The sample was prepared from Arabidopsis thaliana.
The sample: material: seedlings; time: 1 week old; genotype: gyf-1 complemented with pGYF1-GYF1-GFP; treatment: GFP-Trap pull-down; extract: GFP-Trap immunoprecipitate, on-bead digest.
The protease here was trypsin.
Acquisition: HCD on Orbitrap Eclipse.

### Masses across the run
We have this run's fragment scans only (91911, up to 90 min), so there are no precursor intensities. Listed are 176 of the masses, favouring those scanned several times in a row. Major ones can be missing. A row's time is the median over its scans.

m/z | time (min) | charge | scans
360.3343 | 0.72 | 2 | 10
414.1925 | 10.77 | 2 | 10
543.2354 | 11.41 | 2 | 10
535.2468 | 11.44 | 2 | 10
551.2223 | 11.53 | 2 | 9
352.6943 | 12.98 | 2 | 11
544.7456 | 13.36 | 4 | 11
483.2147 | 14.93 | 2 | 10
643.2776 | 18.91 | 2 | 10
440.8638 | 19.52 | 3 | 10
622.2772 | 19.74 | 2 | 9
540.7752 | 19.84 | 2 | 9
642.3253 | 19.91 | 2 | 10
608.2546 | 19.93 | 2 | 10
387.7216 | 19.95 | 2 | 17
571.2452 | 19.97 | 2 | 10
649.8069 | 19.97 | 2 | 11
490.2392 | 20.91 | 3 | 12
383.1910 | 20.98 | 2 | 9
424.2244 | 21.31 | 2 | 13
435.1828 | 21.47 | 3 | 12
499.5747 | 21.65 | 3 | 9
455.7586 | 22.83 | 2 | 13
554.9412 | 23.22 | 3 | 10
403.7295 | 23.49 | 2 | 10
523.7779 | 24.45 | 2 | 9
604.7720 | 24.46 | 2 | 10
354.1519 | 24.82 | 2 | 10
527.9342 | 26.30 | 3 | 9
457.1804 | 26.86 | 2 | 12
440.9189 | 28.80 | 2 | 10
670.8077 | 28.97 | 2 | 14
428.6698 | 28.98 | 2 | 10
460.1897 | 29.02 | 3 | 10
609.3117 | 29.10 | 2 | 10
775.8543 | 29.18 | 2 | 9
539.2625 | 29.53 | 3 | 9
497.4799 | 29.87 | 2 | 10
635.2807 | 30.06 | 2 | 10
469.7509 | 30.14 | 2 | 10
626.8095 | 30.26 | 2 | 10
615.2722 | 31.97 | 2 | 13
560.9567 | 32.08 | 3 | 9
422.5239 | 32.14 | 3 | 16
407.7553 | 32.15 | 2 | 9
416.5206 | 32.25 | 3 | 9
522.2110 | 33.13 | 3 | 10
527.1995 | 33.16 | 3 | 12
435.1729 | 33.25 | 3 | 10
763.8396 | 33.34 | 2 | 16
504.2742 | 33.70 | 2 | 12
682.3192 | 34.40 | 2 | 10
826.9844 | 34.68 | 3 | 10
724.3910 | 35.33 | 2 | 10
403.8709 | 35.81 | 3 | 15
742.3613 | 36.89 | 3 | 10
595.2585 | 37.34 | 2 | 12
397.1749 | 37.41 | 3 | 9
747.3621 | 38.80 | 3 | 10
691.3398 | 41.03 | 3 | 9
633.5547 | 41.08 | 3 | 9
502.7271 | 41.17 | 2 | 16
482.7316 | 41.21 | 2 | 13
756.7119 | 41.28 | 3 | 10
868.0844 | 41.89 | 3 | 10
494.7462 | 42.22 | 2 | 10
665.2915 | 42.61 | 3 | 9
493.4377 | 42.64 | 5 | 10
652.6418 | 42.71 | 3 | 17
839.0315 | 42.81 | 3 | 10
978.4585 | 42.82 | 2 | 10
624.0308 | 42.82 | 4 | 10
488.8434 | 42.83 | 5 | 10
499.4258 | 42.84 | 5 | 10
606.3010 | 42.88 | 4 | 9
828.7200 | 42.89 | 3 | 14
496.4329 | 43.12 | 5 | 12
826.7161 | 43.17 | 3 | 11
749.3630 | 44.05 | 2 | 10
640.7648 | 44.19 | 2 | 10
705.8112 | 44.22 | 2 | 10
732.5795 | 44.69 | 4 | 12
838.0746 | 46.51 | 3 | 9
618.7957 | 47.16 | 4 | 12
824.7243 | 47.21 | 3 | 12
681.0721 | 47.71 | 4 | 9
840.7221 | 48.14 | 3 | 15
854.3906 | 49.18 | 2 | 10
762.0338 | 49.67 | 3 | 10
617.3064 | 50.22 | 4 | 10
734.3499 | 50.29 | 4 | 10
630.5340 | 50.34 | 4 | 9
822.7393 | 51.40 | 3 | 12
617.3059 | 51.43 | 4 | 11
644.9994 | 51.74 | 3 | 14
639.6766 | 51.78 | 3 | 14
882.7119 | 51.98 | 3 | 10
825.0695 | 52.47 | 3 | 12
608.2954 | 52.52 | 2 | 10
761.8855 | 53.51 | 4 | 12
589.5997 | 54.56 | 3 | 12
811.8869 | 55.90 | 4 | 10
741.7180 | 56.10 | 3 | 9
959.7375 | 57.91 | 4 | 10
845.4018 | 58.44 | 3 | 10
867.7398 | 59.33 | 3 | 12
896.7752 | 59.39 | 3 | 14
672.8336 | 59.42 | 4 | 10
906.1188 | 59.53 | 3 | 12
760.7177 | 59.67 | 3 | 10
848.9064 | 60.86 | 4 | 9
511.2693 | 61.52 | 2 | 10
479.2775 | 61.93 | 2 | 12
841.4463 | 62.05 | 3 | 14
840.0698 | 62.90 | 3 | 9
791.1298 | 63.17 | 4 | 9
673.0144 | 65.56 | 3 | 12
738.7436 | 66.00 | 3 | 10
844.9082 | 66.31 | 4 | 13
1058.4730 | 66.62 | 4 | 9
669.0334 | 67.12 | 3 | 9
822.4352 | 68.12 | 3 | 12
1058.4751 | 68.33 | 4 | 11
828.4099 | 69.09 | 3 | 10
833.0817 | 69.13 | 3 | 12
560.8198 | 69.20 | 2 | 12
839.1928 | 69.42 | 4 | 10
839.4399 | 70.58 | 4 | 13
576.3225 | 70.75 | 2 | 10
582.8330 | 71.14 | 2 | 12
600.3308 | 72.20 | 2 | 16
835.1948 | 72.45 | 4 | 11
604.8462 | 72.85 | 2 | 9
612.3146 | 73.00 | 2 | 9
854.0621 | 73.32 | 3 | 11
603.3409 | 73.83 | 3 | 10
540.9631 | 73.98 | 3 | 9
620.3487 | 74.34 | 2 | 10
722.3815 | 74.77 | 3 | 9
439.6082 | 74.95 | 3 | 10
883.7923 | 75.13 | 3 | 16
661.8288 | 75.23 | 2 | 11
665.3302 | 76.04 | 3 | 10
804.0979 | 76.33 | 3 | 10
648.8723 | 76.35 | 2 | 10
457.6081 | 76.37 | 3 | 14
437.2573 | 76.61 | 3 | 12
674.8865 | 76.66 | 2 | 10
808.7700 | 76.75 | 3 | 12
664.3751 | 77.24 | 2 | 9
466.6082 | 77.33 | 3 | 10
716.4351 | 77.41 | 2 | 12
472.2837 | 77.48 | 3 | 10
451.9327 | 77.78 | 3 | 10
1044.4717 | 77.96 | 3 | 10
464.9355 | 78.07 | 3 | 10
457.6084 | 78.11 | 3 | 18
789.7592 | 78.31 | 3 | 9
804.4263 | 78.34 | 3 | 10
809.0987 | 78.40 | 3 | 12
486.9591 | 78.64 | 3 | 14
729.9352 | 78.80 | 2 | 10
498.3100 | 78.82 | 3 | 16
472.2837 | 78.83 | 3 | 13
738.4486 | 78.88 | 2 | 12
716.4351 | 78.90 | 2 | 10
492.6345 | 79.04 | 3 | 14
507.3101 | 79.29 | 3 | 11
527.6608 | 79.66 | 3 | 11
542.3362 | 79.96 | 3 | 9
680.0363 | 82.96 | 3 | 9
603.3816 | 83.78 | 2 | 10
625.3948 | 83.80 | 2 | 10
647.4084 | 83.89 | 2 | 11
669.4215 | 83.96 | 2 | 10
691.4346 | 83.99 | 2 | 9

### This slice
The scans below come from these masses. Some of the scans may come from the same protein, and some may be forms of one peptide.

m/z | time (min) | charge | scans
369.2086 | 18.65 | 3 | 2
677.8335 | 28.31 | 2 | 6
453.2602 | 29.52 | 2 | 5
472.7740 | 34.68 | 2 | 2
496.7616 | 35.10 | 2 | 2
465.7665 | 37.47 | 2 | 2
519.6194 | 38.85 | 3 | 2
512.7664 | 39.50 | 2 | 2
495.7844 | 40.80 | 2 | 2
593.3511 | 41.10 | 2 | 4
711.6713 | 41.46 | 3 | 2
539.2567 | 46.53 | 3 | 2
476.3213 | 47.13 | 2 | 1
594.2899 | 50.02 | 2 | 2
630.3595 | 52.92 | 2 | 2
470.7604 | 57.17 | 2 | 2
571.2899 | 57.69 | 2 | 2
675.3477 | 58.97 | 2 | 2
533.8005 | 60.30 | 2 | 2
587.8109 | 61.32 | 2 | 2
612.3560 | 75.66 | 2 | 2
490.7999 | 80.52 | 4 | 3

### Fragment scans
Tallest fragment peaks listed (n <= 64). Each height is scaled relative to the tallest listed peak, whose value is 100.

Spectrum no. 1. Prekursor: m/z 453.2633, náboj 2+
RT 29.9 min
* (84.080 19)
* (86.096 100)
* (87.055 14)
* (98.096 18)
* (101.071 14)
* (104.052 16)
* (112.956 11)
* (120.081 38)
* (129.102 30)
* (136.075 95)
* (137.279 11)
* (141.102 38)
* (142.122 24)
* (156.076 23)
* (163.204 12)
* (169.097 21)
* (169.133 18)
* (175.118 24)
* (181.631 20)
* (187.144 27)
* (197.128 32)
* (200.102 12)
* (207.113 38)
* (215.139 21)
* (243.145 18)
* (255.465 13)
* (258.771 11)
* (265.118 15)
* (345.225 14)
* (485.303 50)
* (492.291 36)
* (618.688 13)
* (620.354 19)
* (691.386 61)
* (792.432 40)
ID: LTAQFVAR
Assignment confidence: 95%
Other possibilities: none
Annotated peaks: 86.096 = immonium L/I; 691.386 = y6; 792.432 = y7; 120.081 = immonium F; 492.291 = y4; 197.128 = b2-H2O; 187.144 = a2; 175.118 = y1; 215.139 = b2; 620.354 = y5; 345.225 = y3; 101.071 = immonium Q; 200.102 = int(AQ)

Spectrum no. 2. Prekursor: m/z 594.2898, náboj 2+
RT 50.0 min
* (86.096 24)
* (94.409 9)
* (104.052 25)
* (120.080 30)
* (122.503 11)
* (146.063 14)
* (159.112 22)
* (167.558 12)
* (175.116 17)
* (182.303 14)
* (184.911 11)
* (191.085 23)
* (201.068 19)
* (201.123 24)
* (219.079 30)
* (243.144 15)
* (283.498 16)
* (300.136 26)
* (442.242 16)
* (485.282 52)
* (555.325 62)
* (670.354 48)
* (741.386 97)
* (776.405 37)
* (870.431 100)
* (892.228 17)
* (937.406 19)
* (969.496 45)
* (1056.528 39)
ID: MSVEADIN[Ammonia-loss]GLR
Assignment confidence: 70%
Other possibilities: none
Annotated peaks: 870.431 = y8; 741.386 = y7; 555.325 = y5; 670.354 = y6; 969.496 = y9; 1056.528 = y10; 219.079 = b2; 300.136 = b3-H2O; 104.052 = immonium M; 86.096 = immonium L/I; 191.085 = a2; 201.068 = b2-H2O; 175.116 = y1; 442.242 = y4

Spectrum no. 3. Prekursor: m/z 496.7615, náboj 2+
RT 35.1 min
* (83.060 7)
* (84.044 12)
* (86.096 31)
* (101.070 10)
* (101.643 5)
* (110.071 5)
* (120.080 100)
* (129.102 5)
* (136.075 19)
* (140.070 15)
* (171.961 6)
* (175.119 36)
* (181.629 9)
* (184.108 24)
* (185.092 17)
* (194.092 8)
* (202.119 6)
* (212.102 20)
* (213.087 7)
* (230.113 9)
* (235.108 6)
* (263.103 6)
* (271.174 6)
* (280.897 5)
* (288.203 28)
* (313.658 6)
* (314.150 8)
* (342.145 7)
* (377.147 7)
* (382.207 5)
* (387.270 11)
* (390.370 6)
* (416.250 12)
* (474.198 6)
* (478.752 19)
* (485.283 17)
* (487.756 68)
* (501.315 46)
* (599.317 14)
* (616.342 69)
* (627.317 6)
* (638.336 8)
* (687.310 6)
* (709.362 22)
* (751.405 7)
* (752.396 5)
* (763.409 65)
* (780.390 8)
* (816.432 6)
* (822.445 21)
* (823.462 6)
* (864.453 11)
ID: QTFDNVLR
Assignment confidence: 99%
Other possibilities: none
Annotated peaks: 120.080 = immonium F; 616.342 = y5; 487.756 = precursor-H2O^2; 763.409 = y6; 501.315 = y4; 175.119 = y1; 86.096 = immonium L/I; 288.203 = y2; 212.102 = b2-H2O; 599.317 = y5-NH3; 84.044 = immonium Q-NH3; 864.453 = y7; 387.270 = y3; 101.070 = a1; 230.113 = b2; 377.147 = int(FDN); 213.087 = b2-NH3; 202.119 = a2; 271.174 = y2-NH3; 263.103 = int(FD); 687.310 = b6-H2O; 474.198 = b4-H2O; 235.108 = int(FD-CO); 382.207 = y6^2

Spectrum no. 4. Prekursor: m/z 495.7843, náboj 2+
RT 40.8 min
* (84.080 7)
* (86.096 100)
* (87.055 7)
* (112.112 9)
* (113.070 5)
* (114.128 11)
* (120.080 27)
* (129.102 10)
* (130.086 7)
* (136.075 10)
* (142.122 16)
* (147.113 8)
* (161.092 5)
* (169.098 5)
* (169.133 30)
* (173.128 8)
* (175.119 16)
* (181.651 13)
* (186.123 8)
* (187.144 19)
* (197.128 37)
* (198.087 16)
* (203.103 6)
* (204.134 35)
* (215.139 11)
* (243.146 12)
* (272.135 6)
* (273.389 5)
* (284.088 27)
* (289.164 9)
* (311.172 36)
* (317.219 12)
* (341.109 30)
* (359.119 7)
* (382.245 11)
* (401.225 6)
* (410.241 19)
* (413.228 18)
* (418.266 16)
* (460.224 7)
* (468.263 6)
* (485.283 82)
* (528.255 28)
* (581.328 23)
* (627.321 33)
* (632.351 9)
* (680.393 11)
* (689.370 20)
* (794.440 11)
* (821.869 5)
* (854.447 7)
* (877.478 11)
ID: [Delta:H(2)C(2)]-LGNVYTIGK
Assignment confidence: 85%
Other possibilities: none
Annotated peaks: 86.096 = immonium L/I; 197.128 = b2; 311.172 = b3; 204.134 = y2; 169.133 = a2; 581.328 = y5; 187.144 = int(TI-CO); 410.241 = b4; 418.266 = y4; 317.219 = y3; 215.139 = int(TI); 382.245 = a4; 794.440 = y7; 680.393 = y6; 129.102 = y1-H2O; 136.075 = immonium Y; 112.112 = a1; 186.123 = y2-H2O; 147.113 = y1; 87.055 = immonium N; 130.086 = y1-NH3; 84.080 = immonium K-NH3

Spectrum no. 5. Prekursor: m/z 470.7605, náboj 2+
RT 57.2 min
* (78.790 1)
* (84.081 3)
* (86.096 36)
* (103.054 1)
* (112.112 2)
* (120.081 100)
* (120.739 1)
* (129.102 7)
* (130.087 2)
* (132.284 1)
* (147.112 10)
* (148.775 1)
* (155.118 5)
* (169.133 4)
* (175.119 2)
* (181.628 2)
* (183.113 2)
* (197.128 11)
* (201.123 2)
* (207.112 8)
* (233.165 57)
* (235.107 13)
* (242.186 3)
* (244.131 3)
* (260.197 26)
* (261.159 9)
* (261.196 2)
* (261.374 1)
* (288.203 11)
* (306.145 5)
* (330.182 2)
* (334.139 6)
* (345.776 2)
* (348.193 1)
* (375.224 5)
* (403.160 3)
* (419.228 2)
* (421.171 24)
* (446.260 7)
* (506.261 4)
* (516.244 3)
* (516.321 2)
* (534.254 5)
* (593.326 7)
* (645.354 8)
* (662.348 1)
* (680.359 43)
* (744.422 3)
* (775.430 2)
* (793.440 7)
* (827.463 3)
ID: FLSFADIK
Assignment confidence: 99%
Other possibilities: none
Annotated peaks: 120.081 = immonium F; 233.165 = a2; 680.359 = y6; 86.096 = immonium L/I; 260.197 = y2; 421.171 = int(SFAD); 235.107 = int(SF); 147.112 = y1; 261.159 = b2; 207.112 = int(SF-CO); 593.326 = y5; 793.440 = y7; 129.102 = y1-H2O; 446.260 = y4; 334.139 = int(FAD); 306.145 = int(SFA); 375.224 = y3; 242.186 = y2-H2O; 84.081 = immonium K-NH3; 130.087 = y1-NH3; 775.430 = y7-H2O; 201.123 = int(LS); 419.228 = int(LSFA); 183.113 = int(LS-H2O); 330.182 = b3-H2O; 348.193 = b3; 662.348 = y6-H2O

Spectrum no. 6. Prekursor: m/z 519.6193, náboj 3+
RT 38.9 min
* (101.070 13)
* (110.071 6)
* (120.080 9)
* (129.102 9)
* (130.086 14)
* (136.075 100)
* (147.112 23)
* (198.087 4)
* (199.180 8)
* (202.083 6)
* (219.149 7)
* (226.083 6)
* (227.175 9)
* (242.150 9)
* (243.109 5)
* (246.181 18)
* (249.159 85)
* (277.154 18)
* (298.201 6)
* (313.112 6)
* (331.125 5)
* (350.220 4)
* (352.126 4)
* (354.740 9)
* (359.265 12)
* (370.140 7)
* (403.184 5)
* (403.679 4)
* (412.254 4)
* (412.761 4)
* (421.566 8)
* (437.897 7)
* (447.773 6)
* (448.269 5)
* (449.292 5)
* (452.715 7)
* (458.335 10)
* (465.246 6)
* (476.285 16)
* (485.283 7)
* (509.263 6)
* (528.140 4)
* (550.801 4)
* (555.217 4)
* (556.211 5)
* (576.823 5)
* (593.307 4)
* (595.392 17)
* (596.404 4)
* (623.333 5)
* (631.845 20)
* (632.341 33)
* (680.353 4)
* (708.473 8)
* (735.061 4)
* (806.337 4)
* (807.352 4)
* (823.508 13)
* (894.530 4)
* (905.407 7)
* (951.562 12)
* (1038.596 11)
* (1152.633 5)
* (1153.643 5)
ID: YLQNSGADIHVIVK
Assignment confidence: 99%
Other possibilities: none
Annotated peaks: 136.075 = immonium Y; 249.159 = a2; 632.341 = y12-NH3^2; 147.112 = y1; 631.845 = y12-H2O^2; 246.181 = y2; 277.154 = b2; 595.392 = y5; 476.285 = y9^2; 130.086 = y1-NH3; 823.508 = y7; 101.070 = immonium Q; 951.562 = y9; 359.265 = y3; 1038.596 = y10; 458.335 = y4; 129.102 = y1-H2O; 354.740 = y6^2; 242.150 = int(LQ); 708.473 = y6; 298.201 = y5^2; 465.246 = int(DIHV); 110.071 = immonium H; 202.083 = int(NS); 447.773 = y8^2; 243.109 = int(QN); 1153.643 = y11 13C; 576.823 = y11^2; 1152.633 = y11; 331.125 = int(SGAD); 412.254 = y7^2; 894.530 = y8; 350.220 = int(IHV)

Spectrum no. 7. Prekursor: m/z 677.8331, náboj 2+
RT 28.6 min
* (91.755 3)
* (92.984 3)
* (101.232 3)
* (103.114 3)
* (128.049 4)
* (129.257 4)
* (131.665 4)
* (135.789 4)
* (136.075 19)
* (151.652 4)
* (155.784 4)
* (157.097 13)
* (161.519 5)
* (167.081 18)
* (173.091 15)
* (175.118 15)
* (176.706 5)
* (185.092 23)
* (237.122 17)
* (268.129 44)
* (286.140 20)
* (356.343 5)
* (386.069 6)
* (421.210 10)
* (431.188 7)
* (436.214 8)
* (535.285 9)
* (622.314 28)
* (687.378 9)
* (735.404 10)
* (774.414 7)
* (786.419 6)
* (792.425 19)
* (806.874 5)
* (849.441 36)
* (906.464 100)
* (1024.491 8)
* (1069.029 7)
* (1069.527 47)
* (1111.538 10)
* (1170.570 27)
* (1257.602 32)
ID: PSTYGGGLSVSSSR
Assignment confidence: 99%
Other possibilities: none
Annotated peaks: 906.464 = y10; 1069.527 = y11; 268.129 = b3-H2O; 849.441 = y9; 1257.602 = y13; 622.314 = y6; 1170.570 = y12; 185.092 = b2; 286.140 = b3; 792.425 = y8; 136.075 = immonium Y; 167.081 = b2-H2O; 175.118 = y1; 157.097 = a2; 735.404 = y7; 535.285 = y5; 436.214 = y4; 774.414 = y8-H2O; 431.188 = b4-H2O

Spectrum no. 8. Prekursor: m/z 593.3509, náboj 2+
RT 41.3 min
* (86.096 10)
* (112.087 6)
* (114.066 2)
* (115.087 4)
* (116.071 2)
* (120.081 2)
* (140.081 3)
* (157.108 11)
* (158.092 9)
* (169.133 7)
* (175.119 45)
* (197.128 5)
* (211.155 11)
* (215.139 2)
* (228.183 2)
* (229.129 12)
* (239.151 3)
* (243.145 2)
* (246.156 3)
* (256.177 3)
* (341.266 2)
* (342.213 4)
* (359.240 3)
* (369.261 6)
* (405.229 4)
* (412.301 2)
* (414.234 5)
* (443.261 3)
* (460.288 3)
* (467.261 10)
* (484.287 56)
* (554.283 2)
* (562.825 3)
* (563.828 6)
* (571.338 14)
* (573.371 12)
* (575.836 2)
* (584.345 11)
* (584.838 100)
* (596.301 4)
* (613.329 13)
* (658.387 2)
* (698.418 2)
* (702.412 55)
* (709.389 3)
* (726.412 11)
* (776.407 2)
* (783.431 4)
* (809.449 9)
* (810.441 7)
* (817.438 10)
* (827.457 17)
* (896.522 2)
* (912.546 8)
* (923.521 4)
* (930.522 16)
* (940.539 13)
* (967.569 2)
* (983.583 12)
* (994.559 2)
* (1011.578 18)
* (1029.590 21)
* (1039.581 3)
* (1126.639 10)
ID: RVLDELTLAR
Assignment confidence: 99%
Other possibilities: none
Annotated peaks: 584.838 = precursor-NH3^2; 484.287 = b4; 702.412 = y6; 175.119 = y1; 1029.590 = y9; 1011.578 = b9; 827.457 = b7; 930.522 = y8; 613.329 = b5; 940.539 = b8; 573.371 = y5; 983.583 = a9; 229.129 = y2-NH3; 584.345 = precursor-H2O^2; 726.412 = b6; 157.108 = y1-H2O; 817.438 = y7; 86.096 = immonium L/I; 467.261 = b4-NH3; 158.092 = y1-NH3; 809.449 = b7-H2O; 912.546 = a8; 810.441 = b7-NH3; 112.087 = immonium R-NH3; 369.261 = b3; 197.128 = int(LT-H2O); 414.234 = b7^2; 596.301 = b5-NH3; 405.229 = b7-H2O^2; 342.213 = y3-NH3; 923.521 = b8-NH3; 239.151 = b2-NH3; 246.156 = y2; 460.288 = y4; 443.261 = y4-NH3; 709.389 = b6-NH3; 359.240 = y3; 256.177 = b2; 698.418 = a6; 228.183 = a2; 215.139 = int(LT); 994.559 = b9-NH3; 341.266 = a3

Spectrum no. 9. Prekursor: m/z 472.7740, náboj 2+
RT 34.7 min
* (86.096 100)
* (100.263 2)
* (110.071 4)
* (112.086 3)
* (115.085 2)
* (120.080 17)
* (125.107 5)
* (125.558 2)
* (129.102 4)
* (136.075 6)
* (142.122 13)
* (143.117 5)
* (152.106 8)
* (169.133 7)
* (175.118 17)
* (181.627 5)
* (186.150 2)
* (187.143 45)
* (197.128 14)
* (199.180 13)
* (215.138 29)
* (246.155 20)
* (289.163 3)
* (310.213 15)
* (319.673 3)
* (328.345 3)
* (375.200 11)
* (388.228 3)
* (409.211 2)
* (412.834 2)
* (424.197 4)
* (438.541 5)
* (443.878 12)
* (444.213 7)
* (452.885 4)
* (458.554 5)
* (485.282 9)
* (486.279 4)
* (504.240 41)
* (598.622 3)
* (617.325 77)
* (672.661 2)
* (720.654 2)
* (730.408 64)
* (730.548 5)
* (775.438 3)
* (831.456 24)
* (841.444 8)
ID: LTIIEEAR
Assignment confidence: 99%
Other possibilities: none
Annotated peaks: 86.096 = immonium L/I; 617.325 = y5; 730.408 = y6; 187.143 = a2; 504.240 = y4; 215.138 = b2; 831.456 = y7; 246.155 = y2; 175.118 = y1; 310.213 = b3-H2O; 197.128 = b2-H2O; 375.200 = y3; 112.086 = immonium R-NH3

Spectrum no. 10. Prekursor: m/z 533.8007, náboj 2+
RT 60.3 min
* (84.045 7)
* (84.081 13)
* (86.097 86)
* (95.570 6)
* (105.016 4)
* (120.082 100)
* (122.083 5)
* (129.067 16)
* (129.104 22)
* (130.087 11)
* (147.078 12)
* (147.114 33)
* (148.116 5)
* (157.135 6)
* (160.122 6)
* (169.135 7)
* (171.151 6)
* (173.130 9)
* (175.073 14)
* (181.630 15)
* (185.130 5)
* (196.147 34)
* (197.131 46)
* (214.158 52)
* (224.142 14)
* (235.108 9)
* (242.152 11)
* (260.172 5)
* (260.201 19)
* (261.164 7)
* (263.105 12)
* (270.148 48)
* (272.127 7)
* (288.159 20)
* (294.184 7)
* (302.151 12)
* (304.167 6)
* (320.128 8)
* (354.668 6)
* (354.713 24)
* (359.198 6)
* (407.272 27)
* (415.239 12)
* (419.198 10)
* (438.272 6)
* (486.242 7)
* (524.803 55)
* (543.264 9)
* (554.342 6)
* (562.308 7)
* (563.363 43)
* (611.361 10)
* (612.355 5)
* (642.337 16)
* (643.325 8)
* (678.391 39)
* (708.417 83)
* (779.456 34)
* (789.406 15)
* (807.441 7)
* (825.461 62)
ID: SSLAPGFLFK
Assignment confidence: 99%
Other possibilities: none
Annotated peaks: 120.082 = immonium F; 86.097 = immonium L/I; 708.417 = y6; 524.803 = precursor-H2O^2; 270.148 = b3-H2O; 779.456 = y7; 147.114 = y1; 407.272 = y3; 354.713 = y6^2; 129.104 = y1-H2O; 288.159 = b3; 642.337 = b7-H2O; 175.073 = b2; 84.081 = immonium K-NH3; 415.239 = int(PGFL); 147.078 = a2; 130.087 = y1-NH3; 611.361 = y5; 294.184 = y2; 562.308 = int(PGFLF); 261.164 = int(FL); 359.198 = b4; 157.135 = int(LA-CO); 554.342 = y4; 148.116 = y1 13C; 185.130 = int(LA)

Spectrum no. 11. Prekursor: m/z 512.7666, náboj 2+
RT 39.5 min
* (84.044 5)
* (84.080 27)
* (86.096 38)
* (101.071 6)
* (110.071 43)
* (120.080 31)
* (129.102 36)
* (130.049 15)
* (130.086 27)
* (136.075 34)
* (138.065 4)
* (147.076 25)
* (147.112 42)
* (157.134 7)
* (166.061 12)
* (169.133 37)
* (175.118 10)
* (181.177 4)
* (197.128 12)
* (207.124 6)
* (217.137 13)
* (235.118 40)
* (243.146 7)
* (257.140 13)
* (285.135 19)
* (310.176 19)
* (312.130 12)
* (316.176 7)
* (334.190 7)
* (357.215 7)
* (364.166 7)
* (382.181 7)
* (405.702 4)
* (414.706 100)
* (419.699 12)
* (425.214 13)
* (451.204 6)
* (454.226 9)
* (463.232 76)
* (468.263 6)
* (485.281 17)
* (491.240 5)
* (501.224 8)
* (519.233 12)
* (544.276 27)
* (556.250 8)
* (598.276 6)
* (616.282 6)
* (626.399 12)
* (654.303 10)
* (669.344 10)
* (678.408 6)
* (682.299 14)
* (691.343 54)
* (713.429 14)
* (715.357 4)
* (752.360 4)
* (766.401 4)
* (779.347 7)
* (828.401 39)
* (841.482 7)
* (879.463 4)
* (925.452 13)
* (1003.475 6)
ID: VPHFSFYK
Assignment confidence: 99%
Other possibilities: none
Annotated peaks: 414.706 = y6^2; 463.232 = y7^2; 691.343 = y5; 110.071 = immonium H; 147.112 = y1; 235.118 = int(PH); 828.401 = y6; 169.133 = a2; 129.102 = y1-H2O; 136.075 = immonium Y; 120.080 = immonium F; 84.080 = immonium K-NH3; 130.086 = y1-NH3; 544.276 = y4; 285.135 = int(HF); 310.176 = y2; 257.140 = int(HF-CO); 925.452 = y7; 519.233 = int(HFSF); 197.128 = b2; 454.226 = y7-H2O^2; 334.190 = b3; 316.176 = b3-H2O; 779.347 = int(PHFSFY); 207.124 = int(PH-CO); 715.357 = b6; 405.702 = y6-H2O^2

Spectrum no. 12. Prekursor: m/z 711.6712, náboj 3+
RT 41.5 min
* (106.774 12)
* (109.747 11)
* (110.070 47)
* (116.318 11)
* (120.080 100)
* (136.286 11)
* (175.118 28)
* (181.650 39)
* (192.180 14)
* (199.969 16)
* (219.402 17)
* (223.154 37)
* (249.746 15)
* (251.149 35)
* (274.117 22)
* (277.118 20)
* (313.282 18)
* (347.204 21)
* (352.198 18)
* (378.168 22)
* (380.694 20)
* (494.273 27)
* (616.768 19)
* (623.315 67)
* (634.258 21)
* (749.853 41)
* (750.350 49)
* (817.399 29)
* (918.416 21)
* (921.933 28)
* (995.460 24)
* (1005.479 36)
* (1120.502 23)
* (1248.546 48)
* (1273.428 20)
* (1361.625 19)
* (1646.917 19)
ID: GSFETIHIQDSTGHEFATR
Assignment confidence: 99%
Other possibilities: none
Annotated peaks: 120.080 = immonium F; 623.315 = y5; 750.350 = y13^2 13C; 1248.546 = y11; 110.070 = immonium H; 749.853 = y13^2; 223.154 = int(IH-CO); 1005.479 = y9; 251.149 = int(IH); 817.399 = y7; 175.118 = y1; 494.273 = y4; 1120.502 = y10; 274.117 = b3-H2O; 378.168 = int(FET); 347.204 = y3; 380.694 = y6^2; 277.118 = int(FE); 1361.625 = y12; 352.198 = int(TIH)

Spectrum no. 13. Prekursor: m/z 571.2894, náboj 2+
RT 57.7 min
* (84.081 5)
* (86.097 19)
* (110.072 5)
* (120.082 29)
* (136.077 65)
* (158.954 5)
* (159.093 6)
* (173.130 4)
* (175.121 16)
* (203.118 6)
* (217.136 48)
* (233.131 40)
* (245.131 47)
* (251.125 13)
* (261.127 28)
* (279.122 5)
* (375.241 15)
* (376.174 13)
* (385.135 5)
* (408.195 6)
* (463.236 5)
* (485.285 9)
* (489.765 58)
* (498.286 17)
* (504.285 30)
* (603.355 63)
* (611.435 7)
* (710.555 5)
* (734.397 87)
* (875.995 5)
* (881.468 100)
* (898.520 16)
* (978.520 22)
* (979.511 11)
ID: YPFMVELSR
Assignment confidence: 99%
Other possibilities: none
Annotated peaks: 881.468 = y7; 734.397 = y6; 136.077 = immonium Y; 603.355 = y5; 489.765 = y8^2; 245.131 = y2-NH3; 233.131 = a2; 504.285 = y4; 120.082 = immonium F; 261.127 = b2; 978.520 = y8; 86.097 = immonium L/I; 175.121 = y1; 375.241 = y3; 376.174 = int(PFM); 251.125 = int(FM-CO); 408.195 = b3; 279.122 = int(FM)

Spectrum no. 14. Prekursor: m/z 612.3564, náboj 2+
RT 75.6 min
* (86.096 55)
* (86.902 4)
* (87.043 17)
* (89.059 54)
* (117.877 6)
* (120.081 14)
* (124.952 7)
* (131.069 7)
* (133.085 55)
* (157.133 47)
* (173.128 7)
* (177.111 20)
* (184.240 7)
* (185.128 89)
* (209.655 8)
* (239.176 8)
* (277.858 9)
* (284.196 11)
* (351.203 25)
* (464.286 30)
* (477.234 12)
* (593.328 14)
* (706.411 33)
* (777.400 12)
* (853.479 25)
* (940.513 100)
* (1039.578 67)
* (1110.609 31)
ID: IAVSFLELGFK
Assignment confidence: 99%
Other possibilities: none
Annotated peaks: 940.513 = y8; 185.128 = b2; 1039.578 = y9; 86.096 = immonium L/I; 157.133 = a2; 706.411 = y6; 1110.609 = y10; 464.286 = y4; 853.479 = y7; 351.203 = y3; 593.328 = y5; 120.081 = immonium F; 477.234 = int(SFLE); 284.196 = b3

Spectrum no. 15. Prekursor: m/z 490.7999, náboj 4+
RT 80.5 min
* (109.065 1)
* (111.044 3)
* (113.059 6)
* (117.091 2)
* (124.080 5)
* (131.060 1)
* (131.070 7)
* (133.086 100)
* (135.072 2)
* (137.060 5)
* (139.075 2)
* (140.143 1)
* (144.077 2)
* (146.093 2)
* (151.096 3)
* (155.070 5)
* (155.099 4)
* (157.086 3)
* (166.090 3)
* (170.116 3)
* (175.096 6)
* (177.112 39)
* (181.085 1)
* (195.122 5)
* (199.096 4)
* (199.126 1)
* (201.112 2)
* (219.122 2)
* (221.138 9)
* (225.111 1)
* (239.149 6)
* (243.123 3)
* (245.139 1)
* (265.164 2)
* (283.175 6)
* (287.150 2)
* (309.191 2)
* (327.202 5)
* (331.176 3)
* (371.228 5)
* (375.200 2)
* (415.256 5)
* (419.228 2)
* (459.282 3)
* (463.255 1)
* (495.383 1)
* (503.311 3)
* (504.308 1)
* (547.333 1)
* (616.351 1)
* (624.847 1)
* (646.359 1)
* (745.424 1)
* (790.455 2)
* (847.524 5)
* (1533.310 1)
ID: unknown

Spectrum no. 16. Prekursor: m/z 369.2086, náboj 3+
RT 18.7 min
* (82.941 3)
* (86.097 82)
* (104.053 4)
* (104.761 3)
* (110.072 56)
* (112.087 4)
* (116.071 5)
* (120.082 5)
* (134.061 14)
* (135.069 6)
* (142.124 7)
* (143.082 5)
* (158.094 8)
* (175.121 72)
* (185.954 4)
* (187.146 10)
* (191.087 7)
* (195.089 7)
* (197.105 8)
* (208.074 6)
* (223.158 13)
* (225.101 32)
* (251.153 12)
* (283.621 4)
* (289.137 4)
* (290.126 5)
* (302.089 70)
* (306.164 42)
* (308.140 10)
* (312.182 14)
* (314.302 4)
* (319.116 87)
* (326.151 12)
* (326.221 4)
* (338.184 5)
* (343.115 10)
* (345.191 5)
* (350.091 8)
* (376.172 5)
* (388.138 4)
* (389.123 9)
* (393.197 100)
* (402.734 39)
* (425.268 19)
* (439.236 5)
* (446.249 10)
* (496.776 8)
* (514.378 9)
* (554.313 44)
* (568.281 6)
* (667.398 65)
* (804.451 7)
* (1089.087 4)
ID: LTSHLELHR
Assignment confidence: 99%
Other possibilities: none
Annotated peaks: 86.097 = immonium L/I; 175.121 = y1; 667.398 = y5; 110.072 = immonium H; 554.313 = y4; 402.734 = y6^2; 225.101 = int(SH); 425.268 = y3; 312.182 = y2; 223.158 = int(HL-CO); 251.153 = int(HL); 326.151 = int(TSH); 446.249 = y7^2; 187.146 = a2; 308.140 = int(TSH-H2O); 158.094 = y1-NH3; 197.105 = int(SH-CO); 496.776 = y8^2; 804.451 = y6; 439.236 = b4; 112.087 = immonium R-NH3

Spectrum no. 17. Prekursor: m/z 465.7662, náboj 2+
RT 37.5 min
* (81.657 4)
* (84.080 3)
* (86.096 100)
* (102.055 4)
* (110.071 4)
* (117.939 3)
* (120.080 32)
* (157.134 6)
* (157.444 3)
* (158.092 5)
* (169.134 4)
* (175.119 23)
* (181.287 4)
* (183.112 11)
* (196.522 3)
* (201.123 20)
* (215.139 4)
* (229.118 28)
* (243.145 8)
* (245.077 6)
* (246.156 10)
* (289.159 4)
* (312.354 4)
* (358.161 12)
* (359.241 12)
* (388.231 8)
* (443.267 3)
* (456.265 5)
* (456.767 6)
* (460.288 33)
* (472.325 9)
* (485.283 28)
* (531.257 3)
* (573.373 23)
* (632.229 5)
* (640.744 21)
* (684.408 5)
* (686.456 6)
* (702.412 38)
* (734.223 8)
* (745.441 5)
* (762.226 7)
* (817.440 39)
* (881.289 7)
Compared with scan 8, this peptide measures about 255.17 Da lighter. Recurring here: that scan's y1, y2, y3, y4, y5, y6 and y7. Shifted by that mass: that scan's b4 to 229.118 (b2 here), b5 to 358.161 (b3 here).
ID: LDELTLAR
Assignment confidence: 99%
Other possibilities: none
Annotated peaks: 86.096 = immonium L/I; 817.440 = y7; 702.412 = y6; 460.288 = y4; 229.118 = b2; 175.119 = y1; 573.373 = y5; 201.123 = a2; 358.161 = b3; 359.241 = y3; 246.156 = y2; 245.077 = int(DE); 158.092 = y1-NH3; 684.408 = y6-H2O; 215.139 = int(LT); 102.055 = immonium E

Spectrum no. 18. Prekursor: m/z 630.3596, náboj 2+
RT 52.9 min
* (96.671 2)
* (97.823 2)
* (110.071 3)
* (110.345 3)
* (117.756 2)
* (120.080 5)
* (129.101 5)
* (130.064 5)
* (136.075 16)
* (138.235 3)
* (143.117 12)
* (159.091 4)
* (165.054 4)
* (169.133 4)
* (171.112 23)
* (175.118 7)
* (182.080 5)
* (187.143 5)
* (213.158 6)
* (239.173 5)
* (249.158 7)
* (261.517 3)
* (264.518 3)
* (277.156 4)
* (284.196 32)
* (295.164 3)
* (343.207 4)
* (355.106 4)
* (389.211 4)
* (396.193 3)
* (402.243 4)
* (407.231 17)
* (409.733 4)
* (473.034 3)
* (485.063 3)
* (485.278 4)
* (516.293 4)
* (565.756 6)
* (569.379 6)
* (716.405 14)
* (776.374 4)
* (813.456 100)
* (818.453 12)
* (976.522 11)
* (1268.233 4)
ID: GILYPSINNIR
Assignment confidence: 99%
Other possibilities: none
Annotated peaks: 813.456 = y7; 284.196 = b3; 171.112 = b2; 407.231 = y7^2; 136.075 = immonium Y; 716.405 = y6; 143.117 = a2; 976.522 = y8; 249.158 = int(LY-CO); 175.118 = y1; 402.243 = y3; 277.156 = int(LY); 516.293 = y4

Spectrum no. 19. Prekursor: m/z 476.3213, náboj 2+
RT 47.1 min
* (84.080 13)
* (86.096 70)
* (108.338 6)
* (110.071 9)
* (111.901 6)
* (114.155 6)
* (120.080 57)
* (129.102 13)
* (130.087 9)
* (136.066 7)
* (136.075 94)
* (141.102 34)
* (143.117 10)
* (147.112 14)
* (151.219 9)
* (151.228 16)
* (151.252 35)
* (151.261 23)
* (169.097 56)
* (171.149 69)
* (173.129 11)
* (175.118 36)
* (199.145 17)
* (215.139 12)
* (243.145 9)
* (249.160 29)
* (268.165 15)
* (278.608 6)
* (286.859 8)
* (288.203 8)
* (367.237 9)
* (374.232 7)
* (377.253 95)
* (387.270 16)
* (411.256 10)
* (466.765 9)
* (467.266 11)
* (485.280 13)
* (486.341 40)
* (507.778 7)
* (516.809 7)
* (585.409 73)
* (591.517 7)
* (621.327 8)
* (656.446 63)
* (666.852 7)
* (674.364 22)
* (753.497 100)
ID: VVPAVVVLR
Assignment confidence: 99%
Other possibilities: none
Annotated peaks: 753.497 = y7; 377.253 = y7^2; 585.409 = y5; 86.096 = immonium L/I; 171.149 = a2; 656.446 = y6; 169.097 = int(PA); 486.341 = y4; 175.118 = y1; 141.102 = int(PA-CO); 199.145 = b2; 387.270 = y3; 268.165 = int(VPA); 367.237 = b4; 288.203 = y2

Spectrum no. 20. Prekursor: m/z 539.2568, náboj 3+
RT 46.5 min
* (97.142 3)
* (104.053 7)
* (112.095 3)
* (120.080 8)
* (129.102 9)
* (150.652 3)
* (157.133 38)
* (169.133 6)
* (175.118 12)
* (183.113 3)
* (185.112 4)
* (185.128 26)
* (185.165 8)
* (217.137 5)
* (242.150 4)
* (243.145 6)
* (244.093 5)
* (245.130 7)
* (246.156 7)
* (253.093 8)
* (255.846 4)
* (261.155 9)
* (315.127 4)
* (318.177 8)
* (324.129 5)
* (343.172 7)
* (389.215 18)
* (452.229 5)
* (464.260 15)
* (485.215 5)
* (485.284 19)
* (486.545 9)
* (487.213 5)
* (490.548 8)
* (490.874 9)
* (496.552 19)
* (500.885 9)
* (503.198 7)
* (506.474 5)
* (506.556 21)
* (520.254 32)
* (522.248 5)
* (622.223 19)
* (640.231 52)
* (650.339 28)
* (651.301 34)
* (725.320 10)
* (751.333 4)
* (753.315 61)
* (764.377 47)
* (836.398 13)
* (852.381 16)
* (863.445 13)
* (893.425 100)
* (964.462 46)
ID: DHADSNIVIMMAGNK
Assignment confidence: 99%
Other possibilities: none
Annotated peaks: 753.315 = b7; 640.231 = b6; 764.377 = y7; 651.301 = y6; 520.254 = y5; 622.223 = b6-H2O; 389.215 = y4; 852.381 = b8; 863.445 = y8; 725.320 = a7; 129.102 = y1-H2O; 261.155 = y2; 253.093 = b2; 318.177 = y3; 104.053 = immonium M; 243.145 = y2-H2O; 324.129 = b3
Likely co-fragmented peptide: LAGGEWFAAR (2+, m/z 539.28): 175.118 = y1; 185.128 = b2; 242.150 = b3; 246.156 = y2; 464.260 = y4; 650.339 = y5; 836.398 = y7; 893.425 = y8; 964.462 = y9

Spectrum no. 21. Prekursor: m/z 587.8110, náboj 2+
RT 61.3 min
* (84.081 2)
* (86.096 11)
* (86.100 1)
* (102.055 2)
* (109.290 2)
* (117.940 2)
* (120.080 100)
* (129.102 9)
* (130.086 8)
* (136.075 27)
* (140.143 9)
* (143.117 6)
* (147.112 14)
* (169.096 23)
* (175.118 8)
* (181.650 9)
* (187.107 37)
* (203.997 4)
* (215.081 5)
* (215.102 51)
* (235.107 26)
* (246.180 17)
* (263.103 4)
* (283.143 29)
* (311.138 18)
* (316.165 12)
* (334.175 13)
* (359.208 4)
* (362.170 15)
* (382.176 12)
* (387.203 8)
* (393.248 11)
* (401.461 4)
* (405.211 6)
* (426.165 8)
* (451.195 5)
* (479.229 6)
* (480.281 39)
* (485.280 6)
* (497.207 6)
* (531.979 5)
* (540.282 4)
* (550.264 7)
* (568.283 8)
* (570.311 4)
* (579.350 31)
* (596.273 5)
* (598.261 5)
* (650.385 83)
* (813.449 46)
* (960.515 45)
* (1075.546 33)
ID: VDFYAVSFVK
Assignment confidence: 99%
Other possibilities: none
Annotated peaks: 120.080 = immonium F; 650.385 = y6; 215.102 = b2; 813.449 = y7; 960.515 = y8; 480.281 = y4; 187.107 = a2; 1075.546 = y9; 579.350 = y5; 283.143 = int(FY-CO); 136.075 = immonium Y; 235.107 = int(YA); 311.138 = int(FY); 246.180 = y2; 362.170 = b3; 147.112 = y1; 334.175 = a3; 382.176 = int(FYA); 393.248 = y3; 129.102 = y1-H2O; 130.086 = y1-NH3; 426.165 = int(DFY); 405.211 = int(AVSF); 596.273 = b5; 263.103 = int(DF); 84.081 = immonium K-NH3

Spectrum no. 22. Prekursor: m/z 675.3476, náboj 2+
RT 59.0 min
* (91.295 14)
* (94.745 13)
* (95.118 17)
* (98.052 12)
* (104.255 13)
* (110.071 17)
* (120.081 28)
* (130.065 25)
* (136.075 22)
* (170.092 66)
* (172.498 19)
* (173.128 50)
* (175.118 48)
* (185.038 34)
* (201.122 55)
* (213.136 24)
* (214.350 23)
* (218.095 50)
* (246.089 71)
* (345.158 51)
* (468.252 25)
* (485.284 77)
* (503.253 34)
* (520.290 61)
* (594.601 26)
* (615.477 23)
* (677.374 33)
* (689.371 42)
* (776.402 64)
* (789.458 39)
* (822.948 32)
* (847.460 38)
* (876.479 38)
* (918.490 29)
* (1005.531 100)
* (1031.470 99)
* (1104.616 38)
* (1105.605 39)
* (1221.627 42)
ID: NMVESLGVPTFR
Assignment confidence: 99%
Other possibilities: none
Annotated peaks: 1005.531 = y9; 246.089 = b2; 520.290 = y4; 345.158 = b3; 218.095 = a2; 175.118 = y1; 789.458 = y7; 120.081 = immonium F

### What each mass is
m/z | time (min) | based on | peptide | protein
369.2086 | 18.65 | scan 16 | LTSHLELHR | rps15
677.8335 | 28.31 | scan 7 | PSTYGGGLSVSSSR | KRT14 of Homo sapiens (or a close relative), a contaminant
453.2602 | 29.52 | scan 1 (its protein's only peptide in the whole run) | LTAQFVAR | At1g14650 (rests on one peptide)
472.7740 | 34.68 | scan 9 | LTIIEEAR | RPS4A (or a close relative)
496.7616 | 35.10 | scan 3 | QTFDNVLR | RABA2C (or a close relative)
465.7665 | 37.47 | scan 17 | LDELTLAR | KRT14 of Homo sapiens (or a close relative), a contaminant
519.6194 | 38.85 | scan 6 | YLQNSGADIHVIVK | PKP2
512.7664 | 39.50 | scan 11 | VPHFSFYK | CDSP32
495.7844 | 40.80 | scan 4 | [Delta:H(2)C(2)]-LGNVYTIGK | RPS4A (or a close relative)
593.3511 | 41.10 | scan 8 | RVLDELTLAR | KRT14 of Homo sapiens (or a close relative), a contaminant
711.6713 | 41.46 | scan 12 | GSFETIHIQDSTGHEFATR | RPS4A (or a close relative)
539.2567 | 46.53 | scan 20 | DHADSNIVIMMAGNK | RABA2C (or a close relative)
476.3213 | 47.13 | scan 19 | VVPAVVVLR | DEGP7
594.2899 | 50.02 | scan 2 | MSVEADIN[Ammonia-loss]GLR (uncertain) | KRT14 of Homo sapiens (or a close relative), a contaminant, if the peptide is right
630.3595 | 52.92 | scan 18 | GILYPSINNIR | NAD-ME2
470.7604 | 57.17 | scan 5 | FLSFADIK | MATH domain-containing protein (A0A654EPE4)
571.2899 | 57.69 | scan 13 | YPFMVELSR | CDSP32
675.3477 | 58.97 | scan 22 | NMVESLGVPTFR | EMB3003
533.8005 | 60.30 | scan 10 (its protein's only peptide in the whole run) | SSLAPGFLFK | AAO2 (rests on one peptide)
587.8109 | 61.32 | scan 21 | VDFYAVSFVK | PKP2 (or a close relative)
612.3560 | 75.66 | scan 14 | IAVSFLELGFK | CARB
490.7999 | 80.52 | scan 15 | unassigned | -

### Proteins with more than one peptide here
- Scans 3 and 20: 2 peptides of Ras-related protein RABA2c (RABA2C, Q96283). These scans cover residues 98-105 and 112-126 of its 217 residues. Each could also come from a close relative.
- Scans 4, 9 and 12: 3 peptides of Small ribosomal subunit protein eS4z (RPS4A, Q93VH9). These scans cover residues 203-230 and 246-253 of its 261 residues. Each could also come from a close relative.
- Scans 6 and 21: 2 peptides of Plastidial pyruvate kinase 2 (PKP2, Q9FLW9). These scans cover residues 292-301 and 312-325 of its 579 residues. 1 of the peptides could also come from a close relative.
- Scans 7, 8 and 17: 3 peptides of Keratin, type I cytoskeletal 14 (KRT14, P02533, Homo sapiens), a common contaminant. These scans cover residues 43-56 and 223-232 of its 472 residues. Scan 2 may belong here too.
- Scans 11 and 13: 2 peptides of Thioredoxin-like protein CDSP32, chloroplastic (CDSP32, Q9SGS4). These scans cover residues 112-120 and 150-157 of its 302 residues.